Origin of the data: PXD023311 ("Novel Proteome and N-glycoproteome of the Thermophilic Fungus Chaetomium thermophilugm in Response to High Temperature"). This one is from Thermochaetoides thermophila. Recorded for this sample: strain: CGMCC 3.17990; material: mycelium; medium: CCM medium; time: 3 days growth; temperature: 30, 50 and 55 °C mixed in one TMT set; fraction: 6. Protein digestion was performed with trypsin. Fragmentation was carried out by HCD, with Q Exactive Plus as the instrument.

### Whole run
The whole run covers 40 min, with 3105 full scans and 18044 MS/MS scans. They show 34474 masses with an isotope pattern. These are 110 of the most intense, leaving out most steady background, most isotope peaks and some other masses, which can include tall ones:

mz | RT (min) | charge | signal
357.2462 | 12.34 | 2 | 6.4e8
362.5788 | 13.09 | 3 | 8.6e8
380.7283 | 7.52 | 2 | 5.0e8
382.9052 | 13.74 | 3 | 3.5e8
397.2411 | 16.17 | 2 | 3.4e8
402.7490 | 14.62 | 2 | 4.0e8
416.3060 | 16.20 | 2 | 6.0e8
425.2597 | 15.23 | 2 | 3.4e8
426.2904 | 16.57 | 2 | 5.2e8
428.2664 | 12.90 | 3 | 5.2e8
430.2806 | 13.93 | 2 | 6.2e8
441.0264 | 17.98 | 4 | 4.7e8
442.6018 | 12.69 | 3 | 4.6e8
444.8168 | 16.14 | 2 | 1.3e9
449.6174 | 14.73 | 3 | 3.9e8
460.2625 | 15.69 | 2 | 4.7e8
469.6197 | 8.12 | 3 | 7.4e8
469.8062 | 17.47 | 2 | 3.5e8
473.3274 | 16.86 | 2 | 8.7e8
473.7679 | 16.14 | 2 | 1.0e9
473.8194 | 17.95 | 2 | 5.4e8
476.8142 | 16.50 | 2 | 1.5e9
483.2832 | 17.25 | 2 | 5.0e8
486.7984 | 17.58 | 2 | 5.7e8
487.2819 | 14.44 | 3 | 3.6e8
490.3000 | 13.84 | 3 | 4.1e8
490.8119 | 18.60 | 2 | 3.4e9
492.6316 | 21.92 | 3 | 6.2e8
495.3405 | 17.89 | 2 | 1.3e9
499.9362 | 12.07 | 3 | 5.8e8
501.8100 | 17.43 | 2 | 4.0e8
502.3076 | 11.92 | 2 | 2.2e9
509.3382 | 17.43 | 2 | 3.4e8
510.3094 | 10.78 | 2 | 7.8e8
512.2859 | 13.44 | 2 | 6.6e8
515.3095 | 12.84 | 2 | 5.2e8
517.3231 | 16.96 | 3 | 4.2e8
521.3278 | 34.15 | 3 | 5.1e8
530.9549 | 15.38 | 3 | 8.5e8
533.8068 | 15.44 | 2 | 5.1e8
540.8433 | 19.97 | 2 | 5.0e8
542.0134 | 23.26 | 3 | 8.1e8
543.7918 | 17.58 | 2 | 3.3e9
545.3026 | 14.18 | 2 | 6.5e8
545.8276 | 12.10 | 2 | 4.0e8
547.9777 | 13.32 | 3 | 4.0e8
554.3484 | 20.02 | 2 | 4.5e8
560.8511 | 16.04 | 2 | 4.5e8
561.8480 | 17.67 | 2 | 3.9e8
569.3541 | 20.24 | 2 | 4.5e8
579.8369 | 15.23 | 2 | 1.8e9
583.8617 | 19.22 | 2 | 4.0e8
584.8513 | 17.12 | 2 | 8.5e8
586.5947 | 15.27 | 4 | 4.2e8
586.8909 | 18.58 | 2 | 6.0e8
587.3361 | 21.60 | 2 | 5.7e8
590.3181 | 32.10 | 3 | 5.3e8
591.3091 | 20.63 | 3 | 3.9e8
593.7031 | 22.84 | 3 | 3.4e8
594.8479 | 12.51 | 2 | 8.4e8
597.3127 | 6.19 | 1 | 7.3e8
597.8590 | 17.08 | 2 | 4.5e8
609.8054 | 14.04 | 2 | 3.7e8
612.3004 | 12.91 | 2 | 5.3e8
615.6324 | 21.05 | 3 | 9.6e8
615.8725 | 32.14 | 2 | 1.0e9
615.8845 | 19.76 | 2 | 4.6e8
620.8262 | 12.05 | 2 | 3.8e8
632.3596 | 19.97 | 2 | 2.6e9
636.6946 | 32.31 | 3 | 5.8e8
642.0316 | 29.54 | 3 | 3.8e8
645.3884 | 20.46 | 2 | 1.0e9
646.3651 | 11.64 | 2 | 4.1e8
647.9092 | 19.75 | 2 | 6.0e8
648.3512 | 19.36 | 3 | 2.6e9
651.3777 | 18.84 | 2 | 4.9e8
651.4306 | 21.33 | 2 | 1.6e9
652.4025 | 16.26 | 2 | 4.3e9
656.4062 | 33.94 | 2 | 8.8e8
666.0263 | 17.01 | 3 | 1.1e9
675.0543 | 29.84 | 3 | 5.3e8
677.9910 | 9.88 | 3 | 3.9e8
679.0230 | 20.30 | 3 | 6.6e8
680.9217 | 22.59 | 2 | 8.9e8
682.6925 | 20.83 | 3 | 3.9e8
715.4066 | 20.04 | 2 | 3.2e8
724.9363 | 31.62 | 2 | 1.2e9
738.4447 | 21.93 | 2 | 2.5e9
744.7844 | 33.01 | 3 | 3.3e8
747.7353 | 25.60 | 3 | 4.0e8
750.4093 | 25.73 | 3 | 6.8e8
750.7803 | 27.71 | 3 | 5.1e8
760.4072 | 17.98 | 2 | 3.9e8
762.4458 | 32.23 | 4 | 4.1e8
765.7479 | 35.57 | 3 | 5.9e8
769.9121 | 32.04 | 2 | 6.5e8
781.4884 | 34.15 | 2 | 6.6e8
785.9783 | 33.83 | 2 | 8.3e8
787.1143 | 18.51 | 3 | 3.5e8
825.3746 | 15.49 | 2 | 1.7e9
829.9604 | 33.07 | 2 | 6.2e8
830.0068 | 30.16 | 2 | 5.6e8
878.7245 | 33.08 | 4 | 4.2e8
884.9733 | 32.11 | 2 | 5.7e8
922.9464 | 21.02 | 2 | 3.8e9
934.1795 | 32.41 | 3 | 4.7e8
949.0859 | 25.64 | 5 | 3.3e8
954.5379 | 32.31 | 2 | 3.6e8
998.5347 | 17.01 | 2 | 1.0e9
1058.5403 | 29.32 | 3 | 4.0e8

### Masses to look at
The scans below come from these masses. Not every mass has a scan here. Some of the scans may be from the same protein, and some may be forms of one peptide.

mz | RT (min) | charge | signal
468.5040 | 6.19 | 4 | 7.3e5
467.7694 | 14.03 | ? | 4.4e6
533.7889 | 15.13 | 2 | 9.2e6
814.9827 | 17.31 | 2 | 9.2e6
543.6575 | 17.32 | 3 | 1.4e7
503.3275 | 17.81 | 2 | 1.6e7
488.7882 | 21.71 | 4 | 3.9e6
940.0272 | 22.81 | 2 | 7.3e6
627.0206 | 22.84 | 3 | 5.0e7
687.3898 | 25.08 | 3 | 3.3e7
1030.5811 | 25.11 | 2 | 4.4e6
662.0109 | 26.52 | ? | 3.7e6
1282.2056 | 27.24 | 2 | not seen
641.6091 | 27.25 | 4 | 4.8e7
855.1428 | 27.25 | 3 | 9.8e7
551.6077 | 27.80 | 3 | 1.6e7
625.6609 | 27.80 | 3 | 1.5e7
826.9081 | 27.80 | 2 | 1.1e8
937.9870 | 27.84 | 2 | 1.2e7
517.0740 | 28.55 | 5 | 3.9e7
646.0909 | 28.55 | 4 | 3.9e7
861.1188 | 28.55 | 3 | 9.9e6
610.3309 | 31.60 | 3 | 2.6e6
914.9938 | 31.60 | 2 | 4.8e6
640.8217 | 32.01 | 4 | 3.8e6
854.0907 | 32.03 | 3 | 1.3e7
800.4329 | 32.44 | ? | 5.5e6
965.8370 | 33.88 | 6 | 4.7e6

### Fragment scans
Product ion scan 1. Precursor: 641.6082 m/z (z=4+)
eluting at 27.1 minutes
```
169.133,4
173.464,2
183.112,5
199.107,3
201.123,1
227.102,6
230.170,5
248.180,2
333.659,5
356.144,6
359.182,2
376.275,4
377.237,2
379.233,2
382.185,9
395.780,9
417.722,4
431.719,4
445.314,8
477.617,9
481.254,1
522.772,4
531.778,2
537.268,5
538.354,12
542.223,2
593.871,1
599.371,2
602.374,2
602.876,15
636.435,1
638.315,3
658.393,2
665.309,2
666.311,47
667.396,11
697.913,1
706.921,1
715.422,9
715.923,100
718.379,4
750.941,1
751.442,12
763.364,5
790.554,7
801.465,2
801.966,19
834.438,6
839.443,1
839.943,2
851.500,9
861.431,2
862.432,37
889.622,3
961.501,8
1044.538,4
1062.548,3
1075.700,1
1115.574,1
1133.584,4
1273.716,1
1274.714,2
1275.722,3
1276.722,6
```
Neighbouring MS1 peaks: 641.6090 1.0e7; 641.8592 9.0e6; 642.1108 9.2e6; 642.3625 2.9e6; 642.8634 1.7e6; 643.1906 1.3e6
Best hit: (tmt)-FC(cam)EPVVTAPEEWVGK(tmt)K(tmt) (99%)
Peak identities:
internal VT-H2O 183.112
internal EP-CO 199.107
internal VT 201.123
internal EP 227.102
whole tag 230.170
internal PEE 356.144
y1 376.275
b1 377.237
y3²⁺ 395.780
y4²⁺ 445.314
y8³⁺ 477.617
b2 537.268
y5²⁺ 538.354
internal PEEW 542.223
y6-H2O²⁺ 593.871
y6²⁺ 602.876
a3 638.315
y7-H2O²⁺ 658.393
b3 666.311
y7²⁺ 667.396
y8-H2O²⁺ 706.921
y8²⁺ 715.923
y9²⁺ 751.442
b4 763.364
y3 790.554
y10²⁺ 801.966
a5 834.438
y11²⁺ 851.500
b5 862.432
y4 889.622
b6 961.501
b7-H2O 1044.538
b7 1062.548
y5 1075.700
b8-H2O 1115.574
b8 1133.584

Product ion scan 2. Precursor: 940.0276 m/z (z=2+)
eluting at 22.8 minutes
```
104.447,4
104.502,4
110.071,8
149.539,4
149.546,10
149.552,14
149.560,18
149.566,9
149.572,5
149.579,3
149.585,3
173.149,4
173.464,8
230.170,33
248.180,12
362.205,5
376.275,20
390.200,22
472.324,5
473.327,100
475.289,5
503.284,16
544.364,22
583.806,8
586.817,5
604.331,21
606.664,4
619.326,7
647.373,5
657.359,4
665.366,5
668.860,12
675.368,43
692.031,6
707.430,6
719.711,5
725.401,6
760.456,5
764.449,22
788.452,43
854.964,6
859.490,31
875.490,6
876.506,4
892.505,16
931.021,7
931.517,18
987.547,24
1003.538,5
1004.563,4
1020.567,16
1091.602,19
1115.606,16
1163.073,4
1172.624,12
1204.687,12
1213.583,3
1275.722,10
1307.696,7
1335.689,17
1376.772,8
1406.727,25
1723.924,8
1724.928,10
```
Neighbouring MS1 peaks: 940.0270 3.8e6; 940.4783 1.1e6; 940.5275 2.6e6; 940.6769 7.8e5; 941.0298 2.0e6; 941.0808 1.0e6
Best hit: (tmt)-C(cam)LTALAQQGYAPK(tmt) (99%)
Peak identities:
whole tag 230.170
a1 362.205
y1 376.275
b1 390.200
y2 473.327
a2 475.289
b2 503.284
y3 544.364
b3 604.331
a4 647.373
b4-H2O 657.359
b4 675.368
y4 707.430
a5 760.456
y5 764.449
b5 788.452
b6 859.490
y6 892.505
prec-H2O²⁺ 931.021
prec-NH3²⁺ 931.517
b7 987.547
y7-NH3 1003.538
y7 1020.567
y8 1091.602
b8 1115.606
b9 1172.624
y9 1204.687
y10 1275.722
a10 1307.696
b10 1335.689
y11 1376.772
b11 1406.727

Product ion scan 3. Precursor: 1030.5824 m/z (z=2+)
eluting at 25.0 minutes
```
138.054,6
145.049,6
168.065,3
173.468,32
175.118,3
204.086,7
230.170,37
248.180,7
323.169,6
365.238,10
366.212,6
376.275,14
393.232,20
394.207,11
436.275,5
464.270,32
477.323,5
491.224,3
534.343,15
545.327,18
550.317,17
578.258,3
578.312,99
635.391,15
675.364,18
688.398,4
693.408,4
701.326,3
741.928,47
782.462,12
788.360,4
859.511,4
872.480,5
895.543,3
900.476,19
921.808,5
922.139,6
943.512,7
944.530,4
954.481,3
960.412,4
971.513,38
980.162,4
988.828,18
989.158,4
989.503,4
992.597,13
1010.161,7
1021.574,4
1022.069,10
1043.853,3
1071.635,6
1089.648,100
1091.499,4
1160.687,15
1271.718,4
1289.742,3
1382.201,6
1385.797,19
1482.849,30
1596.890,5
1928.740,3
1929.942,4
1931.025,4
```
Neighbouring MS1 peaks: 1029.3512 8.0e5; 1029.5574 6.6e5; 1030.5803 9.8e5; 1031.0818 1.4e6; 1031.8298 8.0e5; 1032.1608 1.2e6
Best hit: (tmt)-YANPPQAPPLFTGTK(tmt) (99%)
Peak identities:
whole tag 230.170
internal PPQ 323.169
a1 365.238
y1 376.275
b1 393.232
internal PPQA 394.207
a2 436.275
b2 464.270
y2 477.323
y3 534.343
y8²⁺ 545.327
a3 550.317
b3 578.312
y4 635.391
b4 675.364
y11²⁺ 693.408
y12²⁺ 741.928
y5 782.462
a6 872.480
y6 895.543
b6 900.476
a7 943.512
b7-NH3 954.481
b7 971.513
y7 992.597
prec-H2O²⁺ 1021.574
prec-NH3²⁺ 1022.069
y8-H2O 1071.635
y8 1089.648
y9 1160.687
y10-NH3 1271.718
y11 1385.797
y12 1482.849
y13 1596.890

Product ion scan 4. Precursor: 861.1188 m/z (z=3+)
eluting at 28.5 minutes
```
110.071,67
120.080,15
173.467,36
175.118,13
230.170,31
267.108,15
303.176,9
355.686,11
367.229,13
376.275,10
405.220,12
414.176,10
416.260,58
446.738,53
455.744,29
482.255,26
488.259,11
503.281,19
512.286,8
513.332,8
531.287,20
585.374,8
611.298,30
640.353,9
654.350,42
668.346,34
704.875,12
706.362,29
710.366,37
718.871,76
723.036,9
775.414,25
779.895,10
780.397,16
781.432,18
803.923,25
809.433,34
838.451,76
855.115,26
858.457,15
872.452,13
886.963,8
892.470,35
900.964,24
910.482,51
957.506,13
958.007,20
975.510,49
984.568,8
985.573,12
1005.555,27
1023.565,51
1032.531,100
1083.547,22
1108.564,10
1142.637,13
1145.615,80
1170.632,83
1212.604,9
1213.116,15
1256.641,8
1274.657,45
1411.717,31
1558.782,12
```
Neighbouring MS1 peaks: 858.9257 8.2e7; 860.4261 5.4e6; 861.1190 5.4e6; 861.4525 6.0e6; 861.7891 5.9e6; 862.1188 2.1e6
Best hit: (tmt)-HDEVVTLFHELGHGIHDLAGR (99%)
Peak identities:
Imm-H 110.071
Imm-F 120.080
y1 175.118
whole tag 230.170
internal HE 267.108
y3 303.176
b4²⁺ 355.686
b1 367.229
b5²⁺ 405.220
internal FHE 414.176
y4 416.260
b6-H2O²⁺ 446.738
b6²⁺ 455.744
b2 482.255
y9²⁺ 488.259
b7-H2O²⁺ 503.281
b7²⁺ 512.286
y5 531.287
b3 611.298
b9²⁺ 654.350
y6 668.346
y13²⁺ 706.362
b4 710.366
b10²⁺ 718.871
b11²⁺ 775.414
y14²⁺ 779.895
y14²⁺ 13C 780.397
y7 781.432
b12²⁺ 803.923
b5 809.433
y8 838.451
prec-H2O³⁺ 855.115
b13²⁺ 872.452
y16²⁺ 886.963
b6-H2O 892.470
b14²⁺ 900.964
b6 910.482
b15²⁺ 957.506
b15²⁺ 13C 958.007
y9 975.510
b7-H2O 1005.555
b7 1023.565
y10 1032.531
b17²⁺ 1083.547
a8 1142.637
y11 1145.615
b8 1170.632
y12-H2O 1256.641
y12 1274.657
y13 1411.717
y14 1558.782

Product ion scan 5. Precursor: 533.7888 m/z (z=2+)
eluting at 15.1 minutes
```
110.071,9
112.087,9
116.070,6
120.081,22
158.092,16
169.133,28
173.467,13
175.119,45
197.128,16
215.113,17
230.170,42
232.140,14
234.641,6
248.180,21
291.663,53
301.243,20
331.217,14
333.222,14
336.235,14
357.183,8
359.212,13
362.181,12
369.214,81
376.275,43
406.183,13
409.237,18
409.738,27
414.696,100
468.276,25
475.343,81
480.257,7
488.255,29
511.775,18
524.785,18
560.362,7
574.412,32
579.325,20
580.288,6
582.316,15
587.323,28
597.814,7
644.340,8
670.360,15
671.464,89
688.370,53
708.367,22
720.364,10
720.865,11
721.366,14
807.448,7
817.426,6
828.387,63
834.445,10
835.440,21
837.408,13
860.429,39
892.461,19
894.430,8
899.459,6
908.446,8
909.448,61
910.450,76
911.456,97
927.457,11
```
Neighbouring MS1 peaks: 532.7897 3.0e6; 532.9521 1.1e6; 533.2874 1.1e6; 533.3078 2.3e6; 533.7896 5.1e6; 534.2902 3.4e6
Best hit: (tmt)-EEVTFGR (99%)
Peak identities:
Imm-R-NH3 112.087
Imm-F 120.081
y1-NH3 158.092
y1 175.119
y2-NH3 215.113
whole tag 230.170
y2 232.140
a1 331.217
b1 359.212
y3-NH3 362.181
y4 480.257
b2 488.255
prec-H2O²⁺ 524.785
y5 579.325
b3 587.323
b4-H2O 670.360
b4 688.370
y6 708.367
a5 807.448
b5-H2O 817.426
b5 835.440
b6 892.461

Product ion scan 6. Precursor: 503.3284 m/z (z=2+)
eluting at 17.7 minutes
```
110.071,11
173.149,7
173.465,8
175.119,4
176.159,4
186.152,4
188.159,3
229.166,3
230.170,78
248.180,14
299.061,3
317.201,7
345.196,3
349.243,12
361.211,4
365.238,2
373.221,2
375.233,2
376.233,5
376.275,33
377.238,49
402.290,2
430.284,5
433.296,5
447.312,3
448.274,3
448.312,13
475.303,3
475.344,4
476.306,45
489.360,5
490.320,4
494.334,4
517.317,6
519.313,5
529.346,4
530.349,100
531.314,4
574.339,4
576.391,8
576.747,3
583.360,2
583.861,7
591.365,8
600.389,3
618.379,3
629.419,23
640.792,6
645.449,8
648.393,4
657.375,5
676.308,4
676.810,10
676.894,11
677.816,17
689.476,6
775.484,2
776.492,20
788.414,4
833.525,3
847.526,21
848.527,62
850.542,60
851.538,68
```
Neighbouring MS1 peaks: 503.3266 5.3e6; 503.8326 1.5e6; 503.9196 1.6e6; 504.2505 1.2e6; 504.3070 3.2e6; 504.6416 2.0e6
Best hit: no confident match

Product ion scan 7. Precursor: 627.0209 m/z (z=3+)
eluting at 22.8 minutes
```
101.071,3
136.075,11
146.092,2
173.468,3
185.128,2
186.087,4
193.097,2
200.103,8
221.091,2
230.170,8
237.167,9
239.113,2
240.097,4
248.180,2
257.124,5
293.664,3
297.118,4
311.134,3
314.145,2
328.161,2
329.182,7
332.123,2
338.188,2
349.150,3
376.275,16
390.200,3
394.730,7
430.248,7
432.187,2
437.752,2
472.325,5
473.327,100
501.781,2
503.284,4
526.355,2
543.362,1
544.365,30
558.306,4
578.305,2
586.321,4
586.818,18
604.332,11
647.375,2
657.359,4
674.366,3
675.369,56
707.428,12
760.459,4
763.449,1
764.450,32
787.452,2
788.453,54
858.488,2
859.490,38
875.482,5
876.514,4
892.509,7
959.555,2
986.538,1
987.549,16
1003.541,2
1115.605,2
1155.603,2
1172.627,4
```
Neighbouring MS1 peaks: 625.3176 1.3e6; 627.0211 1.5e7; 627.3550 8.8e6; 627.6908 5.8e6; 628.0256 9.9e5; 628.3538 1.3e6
Same neutral mass as scan 2, in a different charge state and at about the same time. Recurring here: that scan's b8, b9, y1, y2, y3, y4, y5 and y6.
Best hit: (tmt)-C(cam)LTALAQQGYAPK(tmt) (99%)
Peak identities:
Imm-Q 101.071
Imm-Y 136.075
internal AL 185.128
internal QG 186.087
internal GY-CO 193.097
internal AQ 200.103
internal GY 221.091
whole tag 230.170
y2²⁺ 237.167
internal QQ 257.124
internal QQG 314.145
internal AQQ 328.161
internal QGY 349.150
y1 376.275
b1 390.200
y2 473.327
b2 503.284
y3-H2O 526.355
y3 544.365
b3-H2O 586.321
b3 604.332
a4 647.375
b4-H2O 657.359
b4 675.369
y4 707.428
a5 760.459
y5 764.450
b5 788.453
b6 859.490
y6-NH3 875.482
y6 892.509
a7 959.555
b7 987.549
y7-NH3 1003.541
b8 1115.605
b9-NH3 1155.603
b9 1172.627

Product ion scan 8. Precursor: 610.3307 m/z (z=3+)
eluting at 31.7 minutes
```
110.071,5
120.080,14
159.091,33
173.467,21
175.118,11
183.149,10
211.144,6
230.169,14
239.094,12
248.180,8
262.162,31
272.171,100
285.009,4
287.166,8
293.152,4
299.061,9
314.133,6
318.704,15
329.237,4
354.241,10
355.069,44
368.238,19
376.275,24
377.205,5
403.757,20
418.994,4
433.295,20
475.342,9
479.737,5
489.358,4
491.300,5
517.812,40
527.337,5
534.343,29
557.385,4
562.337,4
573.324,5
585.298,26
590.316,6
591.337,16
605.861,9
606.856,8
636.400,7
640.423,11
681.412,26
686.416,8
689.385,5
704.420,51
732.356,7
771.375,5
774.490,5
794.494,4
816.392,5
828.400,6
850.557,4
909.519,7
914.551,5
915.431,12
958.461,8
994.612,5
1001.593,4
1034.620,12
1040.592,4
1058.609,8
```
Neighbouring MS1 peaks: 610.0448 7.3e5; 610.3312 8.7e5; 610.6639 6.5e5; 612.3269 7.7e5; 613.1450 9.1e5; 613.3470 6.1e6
Best hit: (tmt)-M(ox)LTLPLSGWPTDPR (99%)
Peak identities:
Imm-W 159.091
y1 175.118
whole tag 230.169
y2 272.171
y5²⁺ 293.152
internal PTD 314.133
b1 377.205
b3-CH4SO 527.337
b3-H2O 573.324
y5 585.298
b3 591.337
b4-CH4SO 640.423
b4 704.420
y6 771.375
y7 828.400
b6-CH4SO 850.557
b6 914.551
y8 915.431
b8-CH4SO 994.612
b7 1001.593
b8-H2O 1040.592
b8 1058.609

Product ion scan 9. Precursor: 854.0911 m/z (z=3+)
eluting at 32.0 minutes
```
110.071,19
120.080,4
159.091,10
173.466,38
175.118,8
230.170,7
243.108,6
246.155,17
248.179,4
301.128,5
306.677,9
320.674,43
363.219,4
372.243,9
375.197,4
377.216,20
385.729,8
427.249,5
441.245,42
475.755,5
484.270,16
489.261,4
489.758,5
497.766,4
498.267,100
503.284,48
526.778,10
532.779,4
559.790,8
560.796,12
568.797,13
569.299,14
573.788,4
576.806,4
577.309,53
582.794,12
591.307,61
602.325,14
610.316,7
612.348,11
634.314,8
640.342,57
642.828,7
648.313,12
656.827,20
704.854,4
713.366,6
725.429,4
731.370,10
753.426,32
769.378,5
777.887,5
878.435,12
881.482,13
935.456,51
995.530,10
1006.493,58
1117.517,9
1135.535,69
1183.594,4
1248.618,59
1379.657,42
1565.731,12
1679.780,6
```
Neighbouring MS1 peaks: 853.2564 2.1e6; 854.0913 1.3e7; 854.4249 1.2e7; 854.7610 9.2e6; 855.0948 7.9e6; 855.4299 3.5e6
Best hit: (tmt)-AAMHLQNWMIEAGFEQVEAR (99%)
Peak identities:
Imm-H 110.071
Imm-F 120.080
Imm-W 159.091
y1 175.118
whole tag 230.170
internal QN 243.108
y2 246.155
internal NW 301.128
b4²⁺ 320.674
b2 372.243
y3 375.197
b5²⁺ 377.216
b6²⁺ 441.245
b7-H2O²⁺ 489.261
b7-NH3²⁺ 489.758
b7²⁺ 498.267
b3 503.284
b8-NH3²⁺ 582.794
b8²⁺ 591.307
y5 602.325
a4 612.348
b4 640.342
b9-NH3²⁺ 648.313
b9²⁺ 656.827
b10-NH3²⁺ 704.854
b10²⁺ 713.366
a5 725.429
y6 731.370
b5 753.426
b11-NH3²⁺ 769.378
b11²⁺ 777.887
y7 878.435
b6 881.482
y8 935.456
b7 995.530
y9 1006.493
y10-H2O 1117.517
y10 1135.535
y11 1248.618
y12 1379.657
y13 1565.731
y14 1679.780

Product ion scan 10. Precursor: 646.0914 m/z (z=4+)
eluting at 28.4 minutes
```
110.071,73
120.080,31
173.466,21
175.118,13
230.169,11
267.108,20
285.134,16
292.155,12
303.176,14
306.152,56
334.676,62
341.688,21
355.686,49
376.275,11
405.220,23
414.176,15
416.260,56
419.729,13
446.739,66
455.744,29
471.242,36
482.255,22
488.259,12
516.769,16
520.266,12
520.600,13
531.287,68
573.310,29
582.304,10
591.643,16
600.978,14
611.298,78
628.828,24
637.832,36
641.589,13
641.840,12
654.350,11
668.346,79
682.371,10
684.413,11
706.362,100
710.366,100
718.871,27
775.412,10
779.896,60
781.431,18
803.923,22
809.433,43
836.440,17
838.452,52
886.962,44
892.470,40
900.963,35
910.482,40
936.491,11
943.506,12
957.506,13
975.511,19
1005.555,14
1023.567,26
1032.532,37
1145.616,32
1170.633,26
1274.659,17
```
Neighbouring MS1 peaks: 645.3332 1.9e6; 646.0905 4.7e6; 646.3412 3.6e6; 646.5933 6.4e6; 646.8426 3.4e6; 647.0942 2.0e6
Same neutral mass as scan 4, at another charge and at about the same time. Shared peaks include scan 4's y9, y9²⁺, y10, y11, y12, y13²⁺, y14²⁺ and y16²⁺.
Best hit: (tmt)-HDEVVTLFHELGHGIHDLAGR (99%)
Peak identities:
Imm-H 110.071
Imm-F 120.080
y1 175.118
whole tag 230.169
internal HE 267.108
internal FH 285.134
y3 303.176
b3²⁺ 306.152
y6²⁺ 334.676
b4²⁺ 355.686
b5²⁺ 405.220
internal FHE 414.176
y4 416.260
y8²⁺ 419.729
b6-H2O²⁺ 446.739
b6²⁺ 455.744
y13³⁺ 471.242
b2 482.255
y9²⁺ 488.259
y10²⁺ 516.769
y14³⁺ 520.266
y14³⁺ 13C 520.600
y5 531.287
y11²⁺ 573.310
y16³⁺ 591.643
b14³⁺ 600.978
b3 611.298
y12-H2O²⁺ 628.828
y12²⁺ 637.832
prec-H2O⁴⁺ 641.589
prec-NH3⁴⁺ 641.840
b9²⁺ 654.350
y6 668.346
a4 682.371
y13²⁺ 706.362
b4 710.366
b10²⁺ 718.871
b11²⁺ 775.412
y14²⁺ 779.896
y7 781.431
b12²⁺ 803.923
b5 809.433
y15²⁺ 836.440
y8 838.452
y16²⁺ 886.962
b6-H2O 892.470
b14²⁺ 900.963
b6 910.482
y17²⁺ 936.491
b15²⁺ 957.506
y9 975.511
b7-H2O 1005.555
b7 1023.567
y10 1032.532
y11 1145.616
b8 1170.633
y12 1274.659

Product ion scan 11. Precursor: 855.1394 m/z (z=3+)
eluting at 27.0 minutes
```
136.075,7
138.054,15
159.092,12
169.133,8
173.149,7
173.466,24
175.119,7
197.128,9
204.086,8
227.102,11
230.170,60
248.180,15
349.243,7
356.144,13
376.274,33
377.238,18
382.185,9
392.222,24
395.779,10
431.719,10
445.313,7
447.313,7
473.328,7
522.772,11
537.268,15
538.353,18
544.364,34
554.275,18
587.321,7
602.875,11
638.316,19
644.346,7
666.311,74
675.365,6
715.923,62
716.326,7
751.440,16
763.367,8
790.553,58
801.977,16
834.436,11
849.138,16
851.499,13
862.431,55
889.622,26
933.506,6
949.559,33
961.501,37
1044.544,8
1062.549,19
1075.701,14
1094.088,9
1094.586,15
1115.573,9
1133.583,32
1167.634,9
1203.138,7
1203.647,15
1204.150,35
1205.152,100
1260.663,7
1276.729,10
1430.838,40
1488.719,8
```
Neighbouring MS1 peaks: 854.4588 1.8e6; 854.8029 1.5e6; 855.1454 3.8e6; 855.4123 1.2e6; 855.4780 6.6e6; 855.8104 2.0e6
The same neutral mass as scan 1, at another charge and at about the same time. Recurring here: that scan's y4, y4²⁺, y5, y5²⁺, y6²⁺, y8²⁺, y9²⁺ and y11²⁺.
Best hit: (tmt)-FC(cam)EPVVTAPEEWVGK(tmt)K(tmt) (99%)
Peak identities:
Imm-W 159.092
internal PV-CO 169.133
internal PV 197.128
internal EP 227.102
whole tag 230.170
a1 349.243
internal PEE 356.144
y1 376.274
b1 377.238
y3²⁺ 395.779
y4²⁺ 445.313
b2 537.268
y5²⁺ 538.353
y6²⁺ 602.875
a3 638.316
b3 666.311
y8²⁺ 715.923
y9²⁺ 751.440
b4 763.367
y3 790.553
a5 834.436
prec-H2O³⁺ 849.138
y11²⁺ 851.499
b5 862.431
y4 889.622
a6 933.506
y13²⁺ 949.559
b6 961.501
b7-H2O 1044.544
b7 1062.549
y5 1075.701
y15²⁺ 1094.088
b15²⁺ 1094.586
b8-H2O 1115.573
b8 1133.583
y8 1430.838
b11 1488.719

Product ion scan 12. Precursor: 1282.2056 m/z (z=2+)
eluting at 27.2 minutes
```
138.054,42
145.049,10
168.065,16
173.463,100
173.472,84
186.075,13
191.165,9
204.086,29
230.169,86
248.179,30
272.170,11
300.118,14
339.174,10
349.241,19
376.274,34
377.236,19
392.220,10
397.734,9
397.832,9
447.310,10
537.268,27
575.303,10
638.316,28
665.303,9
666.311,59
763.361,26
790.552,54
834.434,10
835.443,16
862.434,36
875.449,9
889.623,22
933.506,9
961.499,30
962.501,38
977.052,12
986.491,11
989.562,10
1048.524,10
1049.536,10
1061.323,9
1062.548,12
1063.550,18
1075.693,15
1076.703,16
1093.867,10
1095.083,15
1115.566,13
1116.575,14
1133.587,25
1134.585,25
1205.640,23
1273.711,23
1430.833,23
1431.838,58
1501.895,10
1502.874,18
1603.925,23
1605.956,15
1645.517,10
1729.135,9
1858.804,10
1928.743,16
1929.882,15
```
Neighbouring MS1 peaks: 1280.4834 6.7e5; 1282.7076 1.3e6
The same neutral mass as scan 11, at another charge and at about the same time. Shared peaks include that scan's b6, b7, b8, y1, y3, y4, y5 and y8.
Best hit: (tmt)-FC(cam)EPVVTAPEEWVGK(tmt)K(tmt) (99%)
Peak identities:
whole tag 230.169
a1 349.241
y1 376.274
b1 377.236
b2 537.268
a3 638.316
b3 666.311
b4 763.361
y3 790.552
a5 834.434
b5 862.434
y4 889.623
a6 933.506
b6 961.499
b7 1062.548
y5 1075.693
y5 13C 1076.703
b8-H2O 1115.566
b8-H2O 13C 1116.575
b8 1133.587
b8 13C 1134.585
prec-NH3²⁺ 1273.711
y8 1430.833
y9 1501.895

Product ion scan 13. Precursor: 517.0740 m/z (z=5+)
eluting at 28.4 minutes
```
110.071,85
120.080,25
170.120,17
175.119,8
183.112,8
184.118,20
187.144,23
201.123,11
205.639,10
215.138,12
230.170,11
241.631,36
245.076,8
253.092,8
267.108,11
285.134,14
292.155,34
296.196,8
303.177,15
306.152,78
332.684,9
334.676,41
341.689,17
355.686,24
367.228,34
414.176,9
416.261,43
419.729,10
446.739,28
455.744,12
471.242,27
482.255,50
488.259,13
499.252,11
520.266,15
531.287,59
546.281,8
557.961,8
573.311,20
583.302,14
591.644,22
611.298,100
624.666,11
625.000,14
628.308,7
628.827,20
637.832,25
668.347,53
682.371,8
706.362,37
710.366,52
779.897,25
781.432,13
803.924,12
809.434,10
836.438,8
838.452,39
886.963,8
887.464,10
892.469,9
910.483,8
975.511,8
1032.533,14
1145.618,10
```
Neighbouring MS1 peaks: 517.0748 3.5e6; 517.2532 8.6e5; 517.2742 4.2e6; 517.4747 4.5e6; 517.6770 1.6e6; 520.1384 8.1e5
The same neutral mass as scan 4, at another charge and at about the same time. Recurring here: that scan's y8, y9, y9²⁺, y10, y11, y13²⁺, y14²⁺ and y16²⁺.
Best hit: (tmt)-HDEVVTLFHELGHGIHDLAGR (99%)
Peak identities:
Imm-H 110.071
Imm-F 120.080
y1 175.119
internal VT-H2O 183.112
b1²⁺ 184.118
internal TL-CO 187.144
internal VT 201.123
internal TL 215.138
whole tag 230.170
b2²⁺ 241.631
internal DE 245.076
internal HD 253.092
internal HE 267.108
internal FH 285.134
y3 303.177
b3²⁺ 306.152
y6²⁺ 334.676
b4²⁺ 355.686
b1 367.228
internal FHE 414.176
y4 416.261
y8²⁺ 419.729
b6-H2O²⁺ 446.739
b6²⁺ 455.744
y13³⁺ 471.242
b2 482.255
y9²⁺ 488.259
y14³⁺ 520.266
y5 531.287
y15³⁺ 557.961
y11²⁺ 573.311
a3 583.302
y16³⁺ 591.644
b3 611.298
y17³⁺ 624.666
y17³⁺ 13C 625.000
y12-H2O²⁺ 628.827
y12²⁺ 637.832
y6 668.347
a4 682.371
y13²⁺ 706.362
b4 710.366
y14²⁺ 779.897
y7 781.432
b12²⁺ 803.924
b5 809.434
y15²⁺ 836.438
y8 838.452
y16²⁺ 886.963
y16²⁺ 13C 887.464
b6-H2O 892.469
b6 910.483
y9 975.511
y10 1032.533
y11 1145.618

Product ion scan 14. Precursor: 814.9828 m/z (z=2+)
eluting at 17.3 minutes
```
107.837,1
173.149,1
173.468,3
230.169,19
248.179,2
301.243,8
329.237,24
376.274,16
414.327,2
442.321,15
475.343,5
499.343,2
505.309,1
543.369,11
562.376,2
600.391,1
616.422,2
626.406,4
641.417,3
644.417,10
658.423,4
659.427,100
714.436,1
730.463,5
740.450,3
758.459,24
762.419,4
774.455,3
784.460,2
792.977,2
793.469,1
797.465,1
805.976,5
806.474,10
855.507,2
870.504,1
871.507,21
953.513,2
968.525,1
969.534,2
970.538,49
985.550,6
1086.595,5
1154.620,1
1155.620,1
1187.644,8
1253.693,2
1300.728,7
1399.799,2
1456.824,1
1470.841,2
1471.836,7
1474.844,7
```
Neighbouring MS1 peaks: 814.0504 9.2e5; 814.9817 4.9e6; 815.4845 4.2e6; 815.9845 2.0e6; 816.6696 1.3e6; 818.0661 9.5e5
Best hit: (tmt)-VITTNPDPSVK(tmt) (99%)
Peak identities:
whole tag 230.169
a1 301.243
b1 329.237
y1 376.274
a2 414.327
b2 442.321
y2 475.343
b3 543.369
y3 562.376
a4 616.422
b4-H2O 626.406
y4-H2O 641.417
b4 644.417
y4 659.427
a5 730.463
b5-H2O 740.450
b5 758.459
y5 774.455
prec-H2O²⁺ 805.976
prec-NH3²⁺ 806.474
b6 855.507
y6 871.507
b7-NH3 953.513
y7-NH3 968.525
b7 970.538
y7 985.550
y8 1086.595
b9 1154.620
b9 13C 1155.620
y9 1187.644
b10 1253.693
y10 1300.728

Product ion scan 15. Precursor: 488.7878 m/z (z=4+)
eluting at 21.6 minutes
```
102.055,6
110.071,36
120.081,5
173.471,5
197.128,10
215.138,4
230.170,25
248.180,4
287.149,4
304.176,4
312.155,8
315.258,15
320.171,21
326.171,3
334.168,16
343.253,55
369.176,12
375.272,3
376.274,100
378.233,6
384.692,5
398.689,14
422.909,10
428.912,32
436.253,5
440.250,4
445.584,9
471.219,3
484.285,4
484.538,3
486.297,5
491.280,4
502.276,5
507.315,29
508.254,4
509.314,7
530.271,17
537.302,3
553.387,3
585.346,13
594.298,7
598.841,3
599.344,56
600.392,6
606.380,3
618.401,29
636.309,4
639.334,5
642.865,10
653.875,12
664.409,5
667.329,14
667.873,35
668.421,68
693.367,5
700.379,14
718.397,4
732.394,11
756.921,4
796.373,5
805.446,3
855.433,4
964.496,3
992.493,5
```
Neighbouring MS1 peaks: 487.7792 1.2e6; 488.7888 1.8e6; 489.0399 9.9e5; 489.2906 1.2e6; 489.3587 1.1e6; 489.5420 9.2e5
Best hit: (tmt)-IPIDFRPEHEIK(tmt) (99%)
Peak identities:
Imm-E 102.055
Imm-H 110.071
Imm-F 120.081
whole tag 230.170
internal FR 304.176
a1 315.258
internal PID 326.171
b1 343.253
y1 376.274
y4²⁺ 378.233
y8³⁺ 428.912
b9³⁺ 445.584
prec-H2O⁴⁺ 484.285
prec-H2O⁴⁺ 13C 484.538
b6²⁺ 486.297
y6²⁺ 491.280
internal FRPE 530.271
y11³⁺ 537.302
b3 553.387
b8²⁺ 599.344
y3-H2O 600.392
y3 618.401
y8²⁺ 642.865
b9²⁺ 667.873
b4 668.421
y9²⁺ 700.379
b10²⁺ 732.394
y10²⁺ 756.921
y11²⁺ 805.446

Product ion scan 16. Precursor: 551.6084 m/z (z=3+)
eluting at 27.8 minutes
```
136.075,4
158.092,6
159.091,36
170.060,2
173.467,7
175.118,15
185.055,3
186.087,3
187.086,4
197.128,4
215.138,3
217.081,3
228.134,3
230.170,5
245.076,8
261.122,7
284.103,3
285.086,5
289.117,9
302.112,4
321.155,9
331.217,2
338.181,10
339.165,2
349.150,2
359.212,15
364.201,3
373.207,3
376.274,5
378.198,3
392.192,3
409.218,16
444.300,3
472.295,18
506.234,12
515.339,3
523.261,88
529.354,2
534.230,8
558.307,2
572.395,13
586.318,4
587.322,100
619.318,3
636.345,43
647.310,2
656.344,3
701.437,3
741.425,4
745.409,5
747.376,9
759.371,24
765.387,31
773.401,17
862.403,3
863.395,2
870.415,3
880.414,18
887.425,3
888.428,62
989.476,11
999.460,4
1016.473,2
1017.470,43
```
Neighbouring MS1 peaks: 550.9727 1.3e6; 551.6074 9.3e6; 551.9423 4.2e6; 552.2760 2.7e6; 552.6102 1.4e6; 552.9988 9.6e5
Best hit: (tmt)-EIDWDEINAYR (99%)
Peak identities:
Imm-Y 136.075
y1-NH3 158.092
Imm-W 159.091
y1 175.118
internal NA 186.087
internal DE-CO 217.081
internal IN 228.134
whole tag 230.170
internal DE 245.076
internal DW 302.112
y2-NH3 321.155
a1 331.217
y2 338.181
internal NAY 349.150
b1 359.212
y3-NH3 392.192
y3 409.218
a2 444.300
b2 472.295
y4-NH3 506.234
y4 523.261
b3 587.322
y5-NH3 619.318
y5 636.345
a4 745.409
y6-H2O 747.376
y6 765.387
b4 773.401
y7-H2O 862.403
b5-H2O 870.415
y7 880.414
b5 888.428
a6 989.476
b6-H2O 999.460
b6 1017.470

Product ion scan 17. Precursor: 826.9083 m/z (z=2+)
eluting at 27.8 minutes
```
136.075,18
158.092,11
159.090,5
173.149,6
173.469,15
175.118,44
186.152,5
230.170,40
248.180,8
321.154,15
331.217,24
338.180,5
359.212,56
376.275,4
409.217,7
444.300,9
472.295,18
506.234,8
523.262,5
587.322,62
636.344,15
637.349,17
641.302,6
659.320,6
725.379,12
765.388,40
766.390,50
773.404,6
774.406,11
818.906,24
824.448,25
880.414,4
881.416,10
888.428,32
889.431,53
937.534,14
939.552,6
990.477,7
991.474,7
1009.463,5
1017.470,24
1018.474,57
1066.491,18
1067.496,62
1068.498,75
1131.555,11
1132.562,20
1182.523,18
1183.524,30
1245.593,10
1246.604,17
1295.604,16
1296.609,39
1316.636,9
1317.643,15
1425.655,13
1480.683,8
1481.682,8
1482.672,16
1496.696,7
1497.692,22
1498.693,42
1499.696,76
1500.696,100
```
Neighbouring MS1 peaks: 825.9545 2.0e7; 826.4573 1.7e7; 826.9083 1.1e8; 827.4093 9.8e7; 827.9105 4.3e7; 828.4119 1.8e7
The same neutral mass as scan 16, at another charge and at about the same time. Shared peaks include that scan's b6, y1, y2, y3, y4, y5, y6 and y7.
Best hit: (tmt)-EIDWDEINAYR (99%)
Peak identities:
Imm-Y 136.075
y1-NH3 158.092
Imm-W 159.090
y1 175.118
whole tag 230.170
y2-NH3 321.154
a1 331.217
y2 338.180
b1 359.212
y3 409.217
a2 444.300
b2 472.295
y4-NH3 506.234
y4 523.262
b3 587.322
y5 636.344
y6 765.388
b4 773.404
y7 880.414
b5 888.428
b6 1017.470
y8 1066.491

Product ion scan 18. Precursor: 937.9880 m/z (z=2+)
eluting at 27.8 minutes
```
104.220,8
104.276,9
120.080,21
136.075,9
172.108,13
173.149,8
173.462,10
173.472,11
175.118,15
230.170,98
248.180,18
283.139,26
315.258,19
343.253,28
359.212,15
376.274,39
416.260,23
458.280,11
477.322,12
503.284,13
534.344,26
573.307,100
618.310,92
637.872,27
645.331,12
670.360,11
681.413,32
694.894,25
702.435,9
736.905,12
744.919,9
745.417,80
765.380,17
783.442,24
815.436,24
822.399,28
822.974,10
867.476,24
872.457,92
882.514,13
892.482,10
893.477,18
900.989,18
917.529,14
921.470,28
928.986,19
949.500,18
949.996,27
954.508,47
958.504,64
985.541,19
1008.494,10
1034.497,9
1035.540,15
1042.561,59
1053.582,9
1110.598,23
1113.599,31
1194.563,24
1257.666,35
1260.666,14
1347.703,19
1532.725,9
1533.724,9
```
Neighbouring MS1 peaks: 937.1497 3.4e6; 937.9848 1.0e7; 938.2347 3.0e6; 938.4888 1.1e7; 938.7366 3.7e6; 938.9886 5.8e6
Best hit: (tmt)-LC(cam)DFGVSGEFGTK(tmt) (99%)
Peak identities:
Imm-F 120.080
whole tag 230.170
a1 315.258
b1 343.253
y1 376.274
y2 477.322
b2 503.284
y3 534.344
b3 618.310
y4 681.413
b4 765.380
b5 822.399
y6 867.476
a6 893.477
b6 921.470
prec-H2O²⁺ 928.986
y7 954.508
b7 1008.494
y8 1053.582
y9 1110.598
b9 1194.563
y10 1257.666
y12 1532.725
y12 13C 1533.724

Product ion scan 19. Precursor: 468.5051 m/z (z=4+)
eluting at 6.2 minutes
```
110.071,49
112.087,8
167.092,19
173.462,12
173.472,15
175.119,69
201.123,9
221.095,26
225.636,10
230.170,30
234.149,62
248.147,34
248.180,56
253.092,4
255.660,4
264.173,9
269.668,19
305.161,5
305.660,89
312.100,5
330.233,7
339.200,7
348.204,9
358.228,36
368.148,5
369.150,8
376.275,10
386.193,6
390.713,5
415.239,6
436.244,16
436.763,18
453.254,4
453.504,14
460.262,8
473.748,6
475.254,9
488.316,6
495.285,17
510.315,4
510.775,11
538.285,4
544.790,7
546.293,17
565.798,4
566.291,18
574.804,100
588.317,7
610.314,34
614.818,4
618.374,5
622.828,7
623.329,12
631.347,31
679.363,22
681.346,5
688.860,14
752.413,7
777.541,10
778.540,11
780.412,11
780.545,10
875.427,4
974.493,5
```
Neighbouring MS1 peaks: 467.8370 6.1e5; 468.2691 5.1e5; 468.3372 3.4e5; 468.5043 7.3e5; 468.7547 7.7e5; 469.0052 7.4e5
Best hit: (tmt)-QHDIGAANRPNVH(cam)R (70%)
Peak identities:
Imm-H 110.071
Imm-R-NH3 112.087
y1 175.119
whole tag 230.170
b2²⁺ 248.147
internal HD 253.092
b3²⁺ 305.660
a1 330.233
b1 358.228
b5²⁺ 390.713
y7²⁺ 475.254
b2 495.285
y8²⁺ 510.775
y9²⁺ 546.293
y10²⁺ 574.804
b3 610.314
y11-NH3²⁺ 622.828
y11²⁺ 631.347
y5 679.363
y12²⁺ 688.860
b5 780.412

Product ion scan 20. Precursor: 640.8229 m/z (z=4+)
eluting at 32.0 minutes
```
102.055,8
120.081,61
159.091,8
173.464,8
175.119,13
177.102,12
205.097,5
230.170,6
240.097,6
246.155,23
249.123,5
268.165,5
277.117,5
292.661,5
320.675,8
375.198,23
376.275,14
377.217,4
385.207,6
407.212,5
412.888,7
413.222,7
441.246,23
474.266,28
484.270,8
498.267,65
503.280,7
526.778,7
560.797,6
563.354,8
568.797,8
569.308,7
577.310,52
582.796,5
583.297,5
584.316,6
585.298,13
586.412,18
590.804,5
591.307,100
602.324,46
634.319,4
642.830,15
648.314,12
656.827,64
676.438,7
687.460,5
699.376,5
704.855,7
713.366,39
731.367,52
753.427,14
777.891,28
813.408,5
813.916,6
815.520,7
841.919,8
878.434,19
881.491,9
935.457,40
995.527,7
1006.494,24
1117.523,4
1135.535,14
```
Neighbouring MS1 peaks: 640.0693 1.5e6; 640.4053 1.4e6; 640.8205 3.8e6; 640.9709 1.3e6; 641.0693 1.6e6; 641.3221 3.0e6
Same neutral mass as scan 9, at another charge and at about the same time. The peaks in common include scan 9's y2, y3, y5, y6, y7, y8, y9 and y10.
Best hit: (tmt)-AAMHLQNWMIEAGFEQVEAR (99%)
Peak identities:
Imm-E 102.055
Imm-F 120.081
Imm-W 159.091
y1 175.119
internal GF-CO 177.102
internal GF 205.097
whole tag 230.170
y2 246.155
internal FE-CO 249.123
internal FE 277.117
y5-H2O²⁺ 292.661
b4²⁺ 320.675
y3 375.198
b5²⁺ 377.217
b6²⁺ 441.246
y4 474.266
b7²⁺ 498.267
b3 503.280
b8-NH3²⁺ 582.796
b8-NH3²⁺ 13C 583.297
y5-H2O 584.316
y5-NH3 585.298
b8²⁺ 591.307
y5 602.324
b9-NH3²⁺ 648.314
b9²⁺ 656.827
b10-NH3²⁺ 704.855
b10²⁺ 713.366
y6 731.367
b5 753.427
b11²⁺ 777.891
b12²⁺ 813.408
b12²⁺ 13C 813.916
b13²⁺ 841.919
y7 878.434
b6 881.491
y8 935.457
b7 995.527
y9 1006.494
y10-H2O 1117.523
y10 1135.535

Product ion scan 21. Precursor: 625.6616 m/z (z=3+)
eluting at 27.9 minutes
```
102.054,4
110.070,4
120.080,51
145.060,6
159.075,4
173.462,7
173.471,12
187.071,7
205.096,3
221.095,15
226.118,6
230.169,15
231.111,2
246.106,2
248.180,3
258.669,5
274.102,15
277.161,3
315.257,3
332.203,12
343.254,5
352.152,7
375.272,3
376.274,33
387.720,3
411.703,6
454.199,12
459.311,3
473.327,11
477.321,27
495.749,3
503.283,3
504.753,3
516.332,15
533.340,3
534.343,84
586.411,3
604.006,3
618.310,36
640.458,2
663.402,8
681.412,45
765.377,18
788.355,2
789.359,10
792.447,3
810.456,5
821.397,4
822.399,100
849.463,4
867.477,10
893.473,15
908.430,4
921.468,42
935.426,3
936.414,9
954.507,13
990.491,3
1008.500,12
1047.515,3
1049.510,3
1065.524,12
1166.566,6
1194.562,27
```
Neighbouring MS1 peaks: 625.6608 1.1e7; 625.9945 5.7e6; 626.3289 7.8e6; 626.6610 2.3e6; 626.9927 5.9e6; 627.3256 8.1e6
The same neutral mass as scan 18, in a different charge state and at about the same time. Shared peaks include that scan's b7, b9, y1, y2, y3, y4, y6 and y7.
Best hit: (tmt)-LC(cam)DFGVSGEFGTK(tmt) (99%)
Peak identities:
Imm-E 102.054
Imm-F 120.080
internal SG 145.060
internal GT 159.075
internal GE 187.071
internal FG 205.096
whole tag 230.169
y3-H2O²⁺ 258.669
internal SGE 274.102
a1 315.257
y4-H2O²⁺ 332.203
b1 343.254
y1 376.274
y2-H2O 459.311
y2 477.321
b2 503.283
y3-H2O 516.332
y3 534.343
b3 618.310
y4-H2O 663.402
y4 681.412
b4 765.377
y5-H2O 792.447
y5 810.456
b5 822.399
y6-H2O 849.463
y6 867.477
a6 893.473
b6 921.468
y7 954.507
b7-H2O 990.491
b7 1008.500
b8-H2O 1047.515
b8 1065.524
a9 1166.566
b9 1194.562

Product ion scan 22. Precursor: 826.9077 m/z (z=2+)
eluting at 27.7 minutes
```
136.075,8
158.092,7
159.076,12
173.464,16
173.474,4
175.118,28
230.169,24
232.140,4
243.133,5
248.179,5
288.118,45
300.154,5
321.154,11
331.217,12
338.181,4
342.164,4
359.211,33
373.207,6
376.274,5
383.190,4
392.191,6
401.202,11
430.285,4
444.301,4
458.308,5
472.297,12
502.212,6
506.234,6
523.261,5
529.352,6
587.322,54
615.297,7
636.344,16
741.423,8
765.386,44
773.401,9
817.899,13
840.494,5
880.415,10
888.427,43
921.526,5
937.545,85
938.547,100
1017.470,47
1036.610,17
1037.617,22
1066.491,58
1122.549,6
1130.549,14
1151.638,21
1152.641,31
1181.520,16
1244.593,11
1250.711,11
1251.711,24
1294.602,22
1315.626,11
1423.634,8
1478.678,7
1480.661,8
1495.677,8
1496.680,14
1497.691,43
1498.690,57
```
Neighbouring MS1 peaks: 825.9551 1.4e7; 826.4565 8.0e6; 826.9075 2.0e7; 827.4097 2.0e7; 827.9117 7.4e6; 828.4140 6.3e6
Same precursor as scan 17 and at about the same time. Recurring here: scan 17's b6, y1, y2, y4, y5, y6, y7 and y8.
Best hit: (tmt)-EIDWDEINAYR (99%)
Peak identities:
Imm-Y 136.075
y1-NH3 158.092
y1 175.118
whole tag 230.169
internal EI 243.133
y2-NH3 321.154
a1 331.217
y2 338.181
b1 359.211
y3-NH3 392.191
a2 444.301
b2 472.297
y4-NH3 506.234
y4 523.261
b3 587.322
y5 636.344
y6 765.386
b4 773.401
prec-H2O²⁺ 817.899
y7 880.415
b5 888.427
b6 1017.470
y8 1066.491
b7 1130.549
y9 1181.520
b8 1244.593
y10 1294.602
b9 1315.626

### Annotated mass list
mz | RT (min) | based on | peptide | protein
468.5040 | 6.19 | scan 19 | (tmt)-QHDIGAANRPNVH(cam)R (uncertain) | S-adenosyl-L-methionine-dependent methyltransferase (G0S859), if the peptide is right
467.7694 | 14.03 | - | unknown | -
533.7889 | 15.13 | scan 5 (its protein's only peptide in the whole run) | (tmt)-EEVTFGR | 5'-3' exoribonuclease 1 (G0S7R0) (rests on one peptide)
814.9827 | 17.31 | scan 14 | (tmt)-VITTNPDPSVK(tmt) | Protein kinase domain-containing protein (G0SHN5)
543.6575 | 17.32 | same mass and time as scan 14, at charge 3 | (tmt)-VITTNPDPSVK(tmt) | Protein kinase domain-containing protein (G0SHN5)
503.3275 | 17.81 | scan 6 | unknown | -
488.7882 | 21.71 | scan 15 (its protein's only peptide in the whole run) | (tmt)-IPIDFRPEHEIK(tmt) | Xylanolytic transcriptional activator regulatory domain-containing protein (G0S819) (rests on one peptide)
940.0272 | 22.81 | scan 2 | (tmt)-C(cam)LTALAQQGYAPK(tmt) | Amino acid permease/ SLC12A domain-containing protein (G0RZ58)
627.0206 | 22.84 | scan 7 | (tmt)-C(cam)LTALAQQGYAPK(tmt) | Amino acid permease/ SLC12A domain-containing protein (G0RZ58)
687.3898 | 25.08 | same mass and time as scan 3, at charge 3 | (tmt)-YANPPQAPPLFTGTK(tmt) | Metalloendopeptidase-like protein (G0S7K9)
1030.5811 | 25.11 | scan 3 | (tmt)-YANPPQAPPLFTGTK(tmt) | Metalloendopeptidase-like protein (G0S7K9)
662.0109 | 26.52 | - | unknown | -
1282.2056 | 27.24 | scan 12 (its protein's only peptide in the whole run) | (tmt)-FC(cam)EPVVTAPEEWVGK(tmt)K(tmt) | Copper acquisition factor BIM1-like domain-containing protein (G0S8Q3) (rests on one peptide)
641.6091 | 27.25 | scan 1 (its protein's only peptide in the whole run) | (tmt)-FC(cam)EPVVTAPEEWVGK(tmt)K(tmt) | Copper acquisition factor BIM1-like domain-containing protein (G0S8Q3) (rests on one peptide)
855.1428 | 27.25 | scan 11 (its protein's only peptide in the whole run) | (tmt)-FC(cam)EPVVTAPEEWVGK(tmt)K(tmt) | Copper acquisition factor BIM1-like domain-containing protein (G0S8Q3) (rests on one peptide)
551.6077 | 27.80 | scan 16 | (tmt)-EIDWDEINAYR | Amino acid permease/ SLC12A domain-containing protein (G0RZ58)
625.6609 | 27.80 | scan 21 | (tmt)-LC(cam)DFGVSGEFGTK(tmt) | Protein kinase domain-containing protein (G0SHN5)
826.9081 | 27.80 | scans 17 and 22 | (tmt)-EIDWDEINAYR | Amino acid permease/ SLC12A domain-containing protein (G0RZ58)
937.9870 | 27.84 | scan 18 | (tmt)-LC(cam)DFGVSGEFGTK(tmt) | Protein kinase domain-containing protein (G0SHN5)
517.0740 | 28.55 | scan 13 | (tmt)-HDEVVTLFHELGHGIHDLAGR | Metalloendopeptidase-like protein (G0S7K9)
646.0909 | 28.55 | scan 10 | (tmt)-HDEVVTLFHELGHGIHDLAGR | Metalloendopeptidase-like protein (G0S7K9)
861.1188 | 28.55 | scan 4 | (tmt)-HDEVVTLFHELGHGIHDLAGR | Metalloendopeptidase-like protein (G0S7K9)
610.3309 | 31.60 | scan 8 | (tmt)-M(ox)LTLPLSGWPTDPR | S-adenosyl-L-methionine-dependent methyltransferase (G0S859)
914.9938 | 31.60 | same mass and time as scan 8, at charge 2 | (tmt)-M(ox)LTLPLSGWPTDPR | S-adenosyl-L-methionine-dependent methyltransferase (G0S859)
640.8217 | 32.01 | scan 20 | (tmt)-AAMHLQNWMIEAGFEQVEAR | S-adenosyl-L-methionine-dependent methyltransferase (G0S859)
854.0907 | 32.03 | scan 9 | (tmt)-AAMHLQNWMIEAGFEQVEAR | S-adenosyl-L-methionine-dependent methyltransferase (G0S859)
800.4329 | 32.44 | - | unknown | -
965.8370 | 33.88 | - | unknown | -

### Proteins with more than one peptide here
- Scans 2, 7, 16, 17 and 22: 2 peptides of Amino acid permease/ SLC12A domain-containing protein (CTHT_0001790, G0RZ58, Chaetomium thermophilum). These scans cover residues 378-390 and 548-558 of its 576 residues.
- Scans 3, 4, 10 and 13: 2 peptides of Metalloendopeptidase-like protein (CTHT_0036690, G0S7K9, Chaetomium thermophilum). These scans cover residues 4-18 and 496-516 of its 722 residues.
- Scans 8, 9 and 20: 2 peptides of S-adenosyl-L-methionine-dependent methyltransferase (CTHT_0029470, G0S859, Chaetomium thermophilum). These scans cover residues 229-262 of its 315 residues. Scan 19 may belong here too.
- Scans 14, 18 and 21: 2 peptides of Protein kinase domain-containing protein (CTHT_0070670, G0SHN5, Chaetomium thermophilum). These scans cover residues 246-256 and 359-371 of its 686 residues.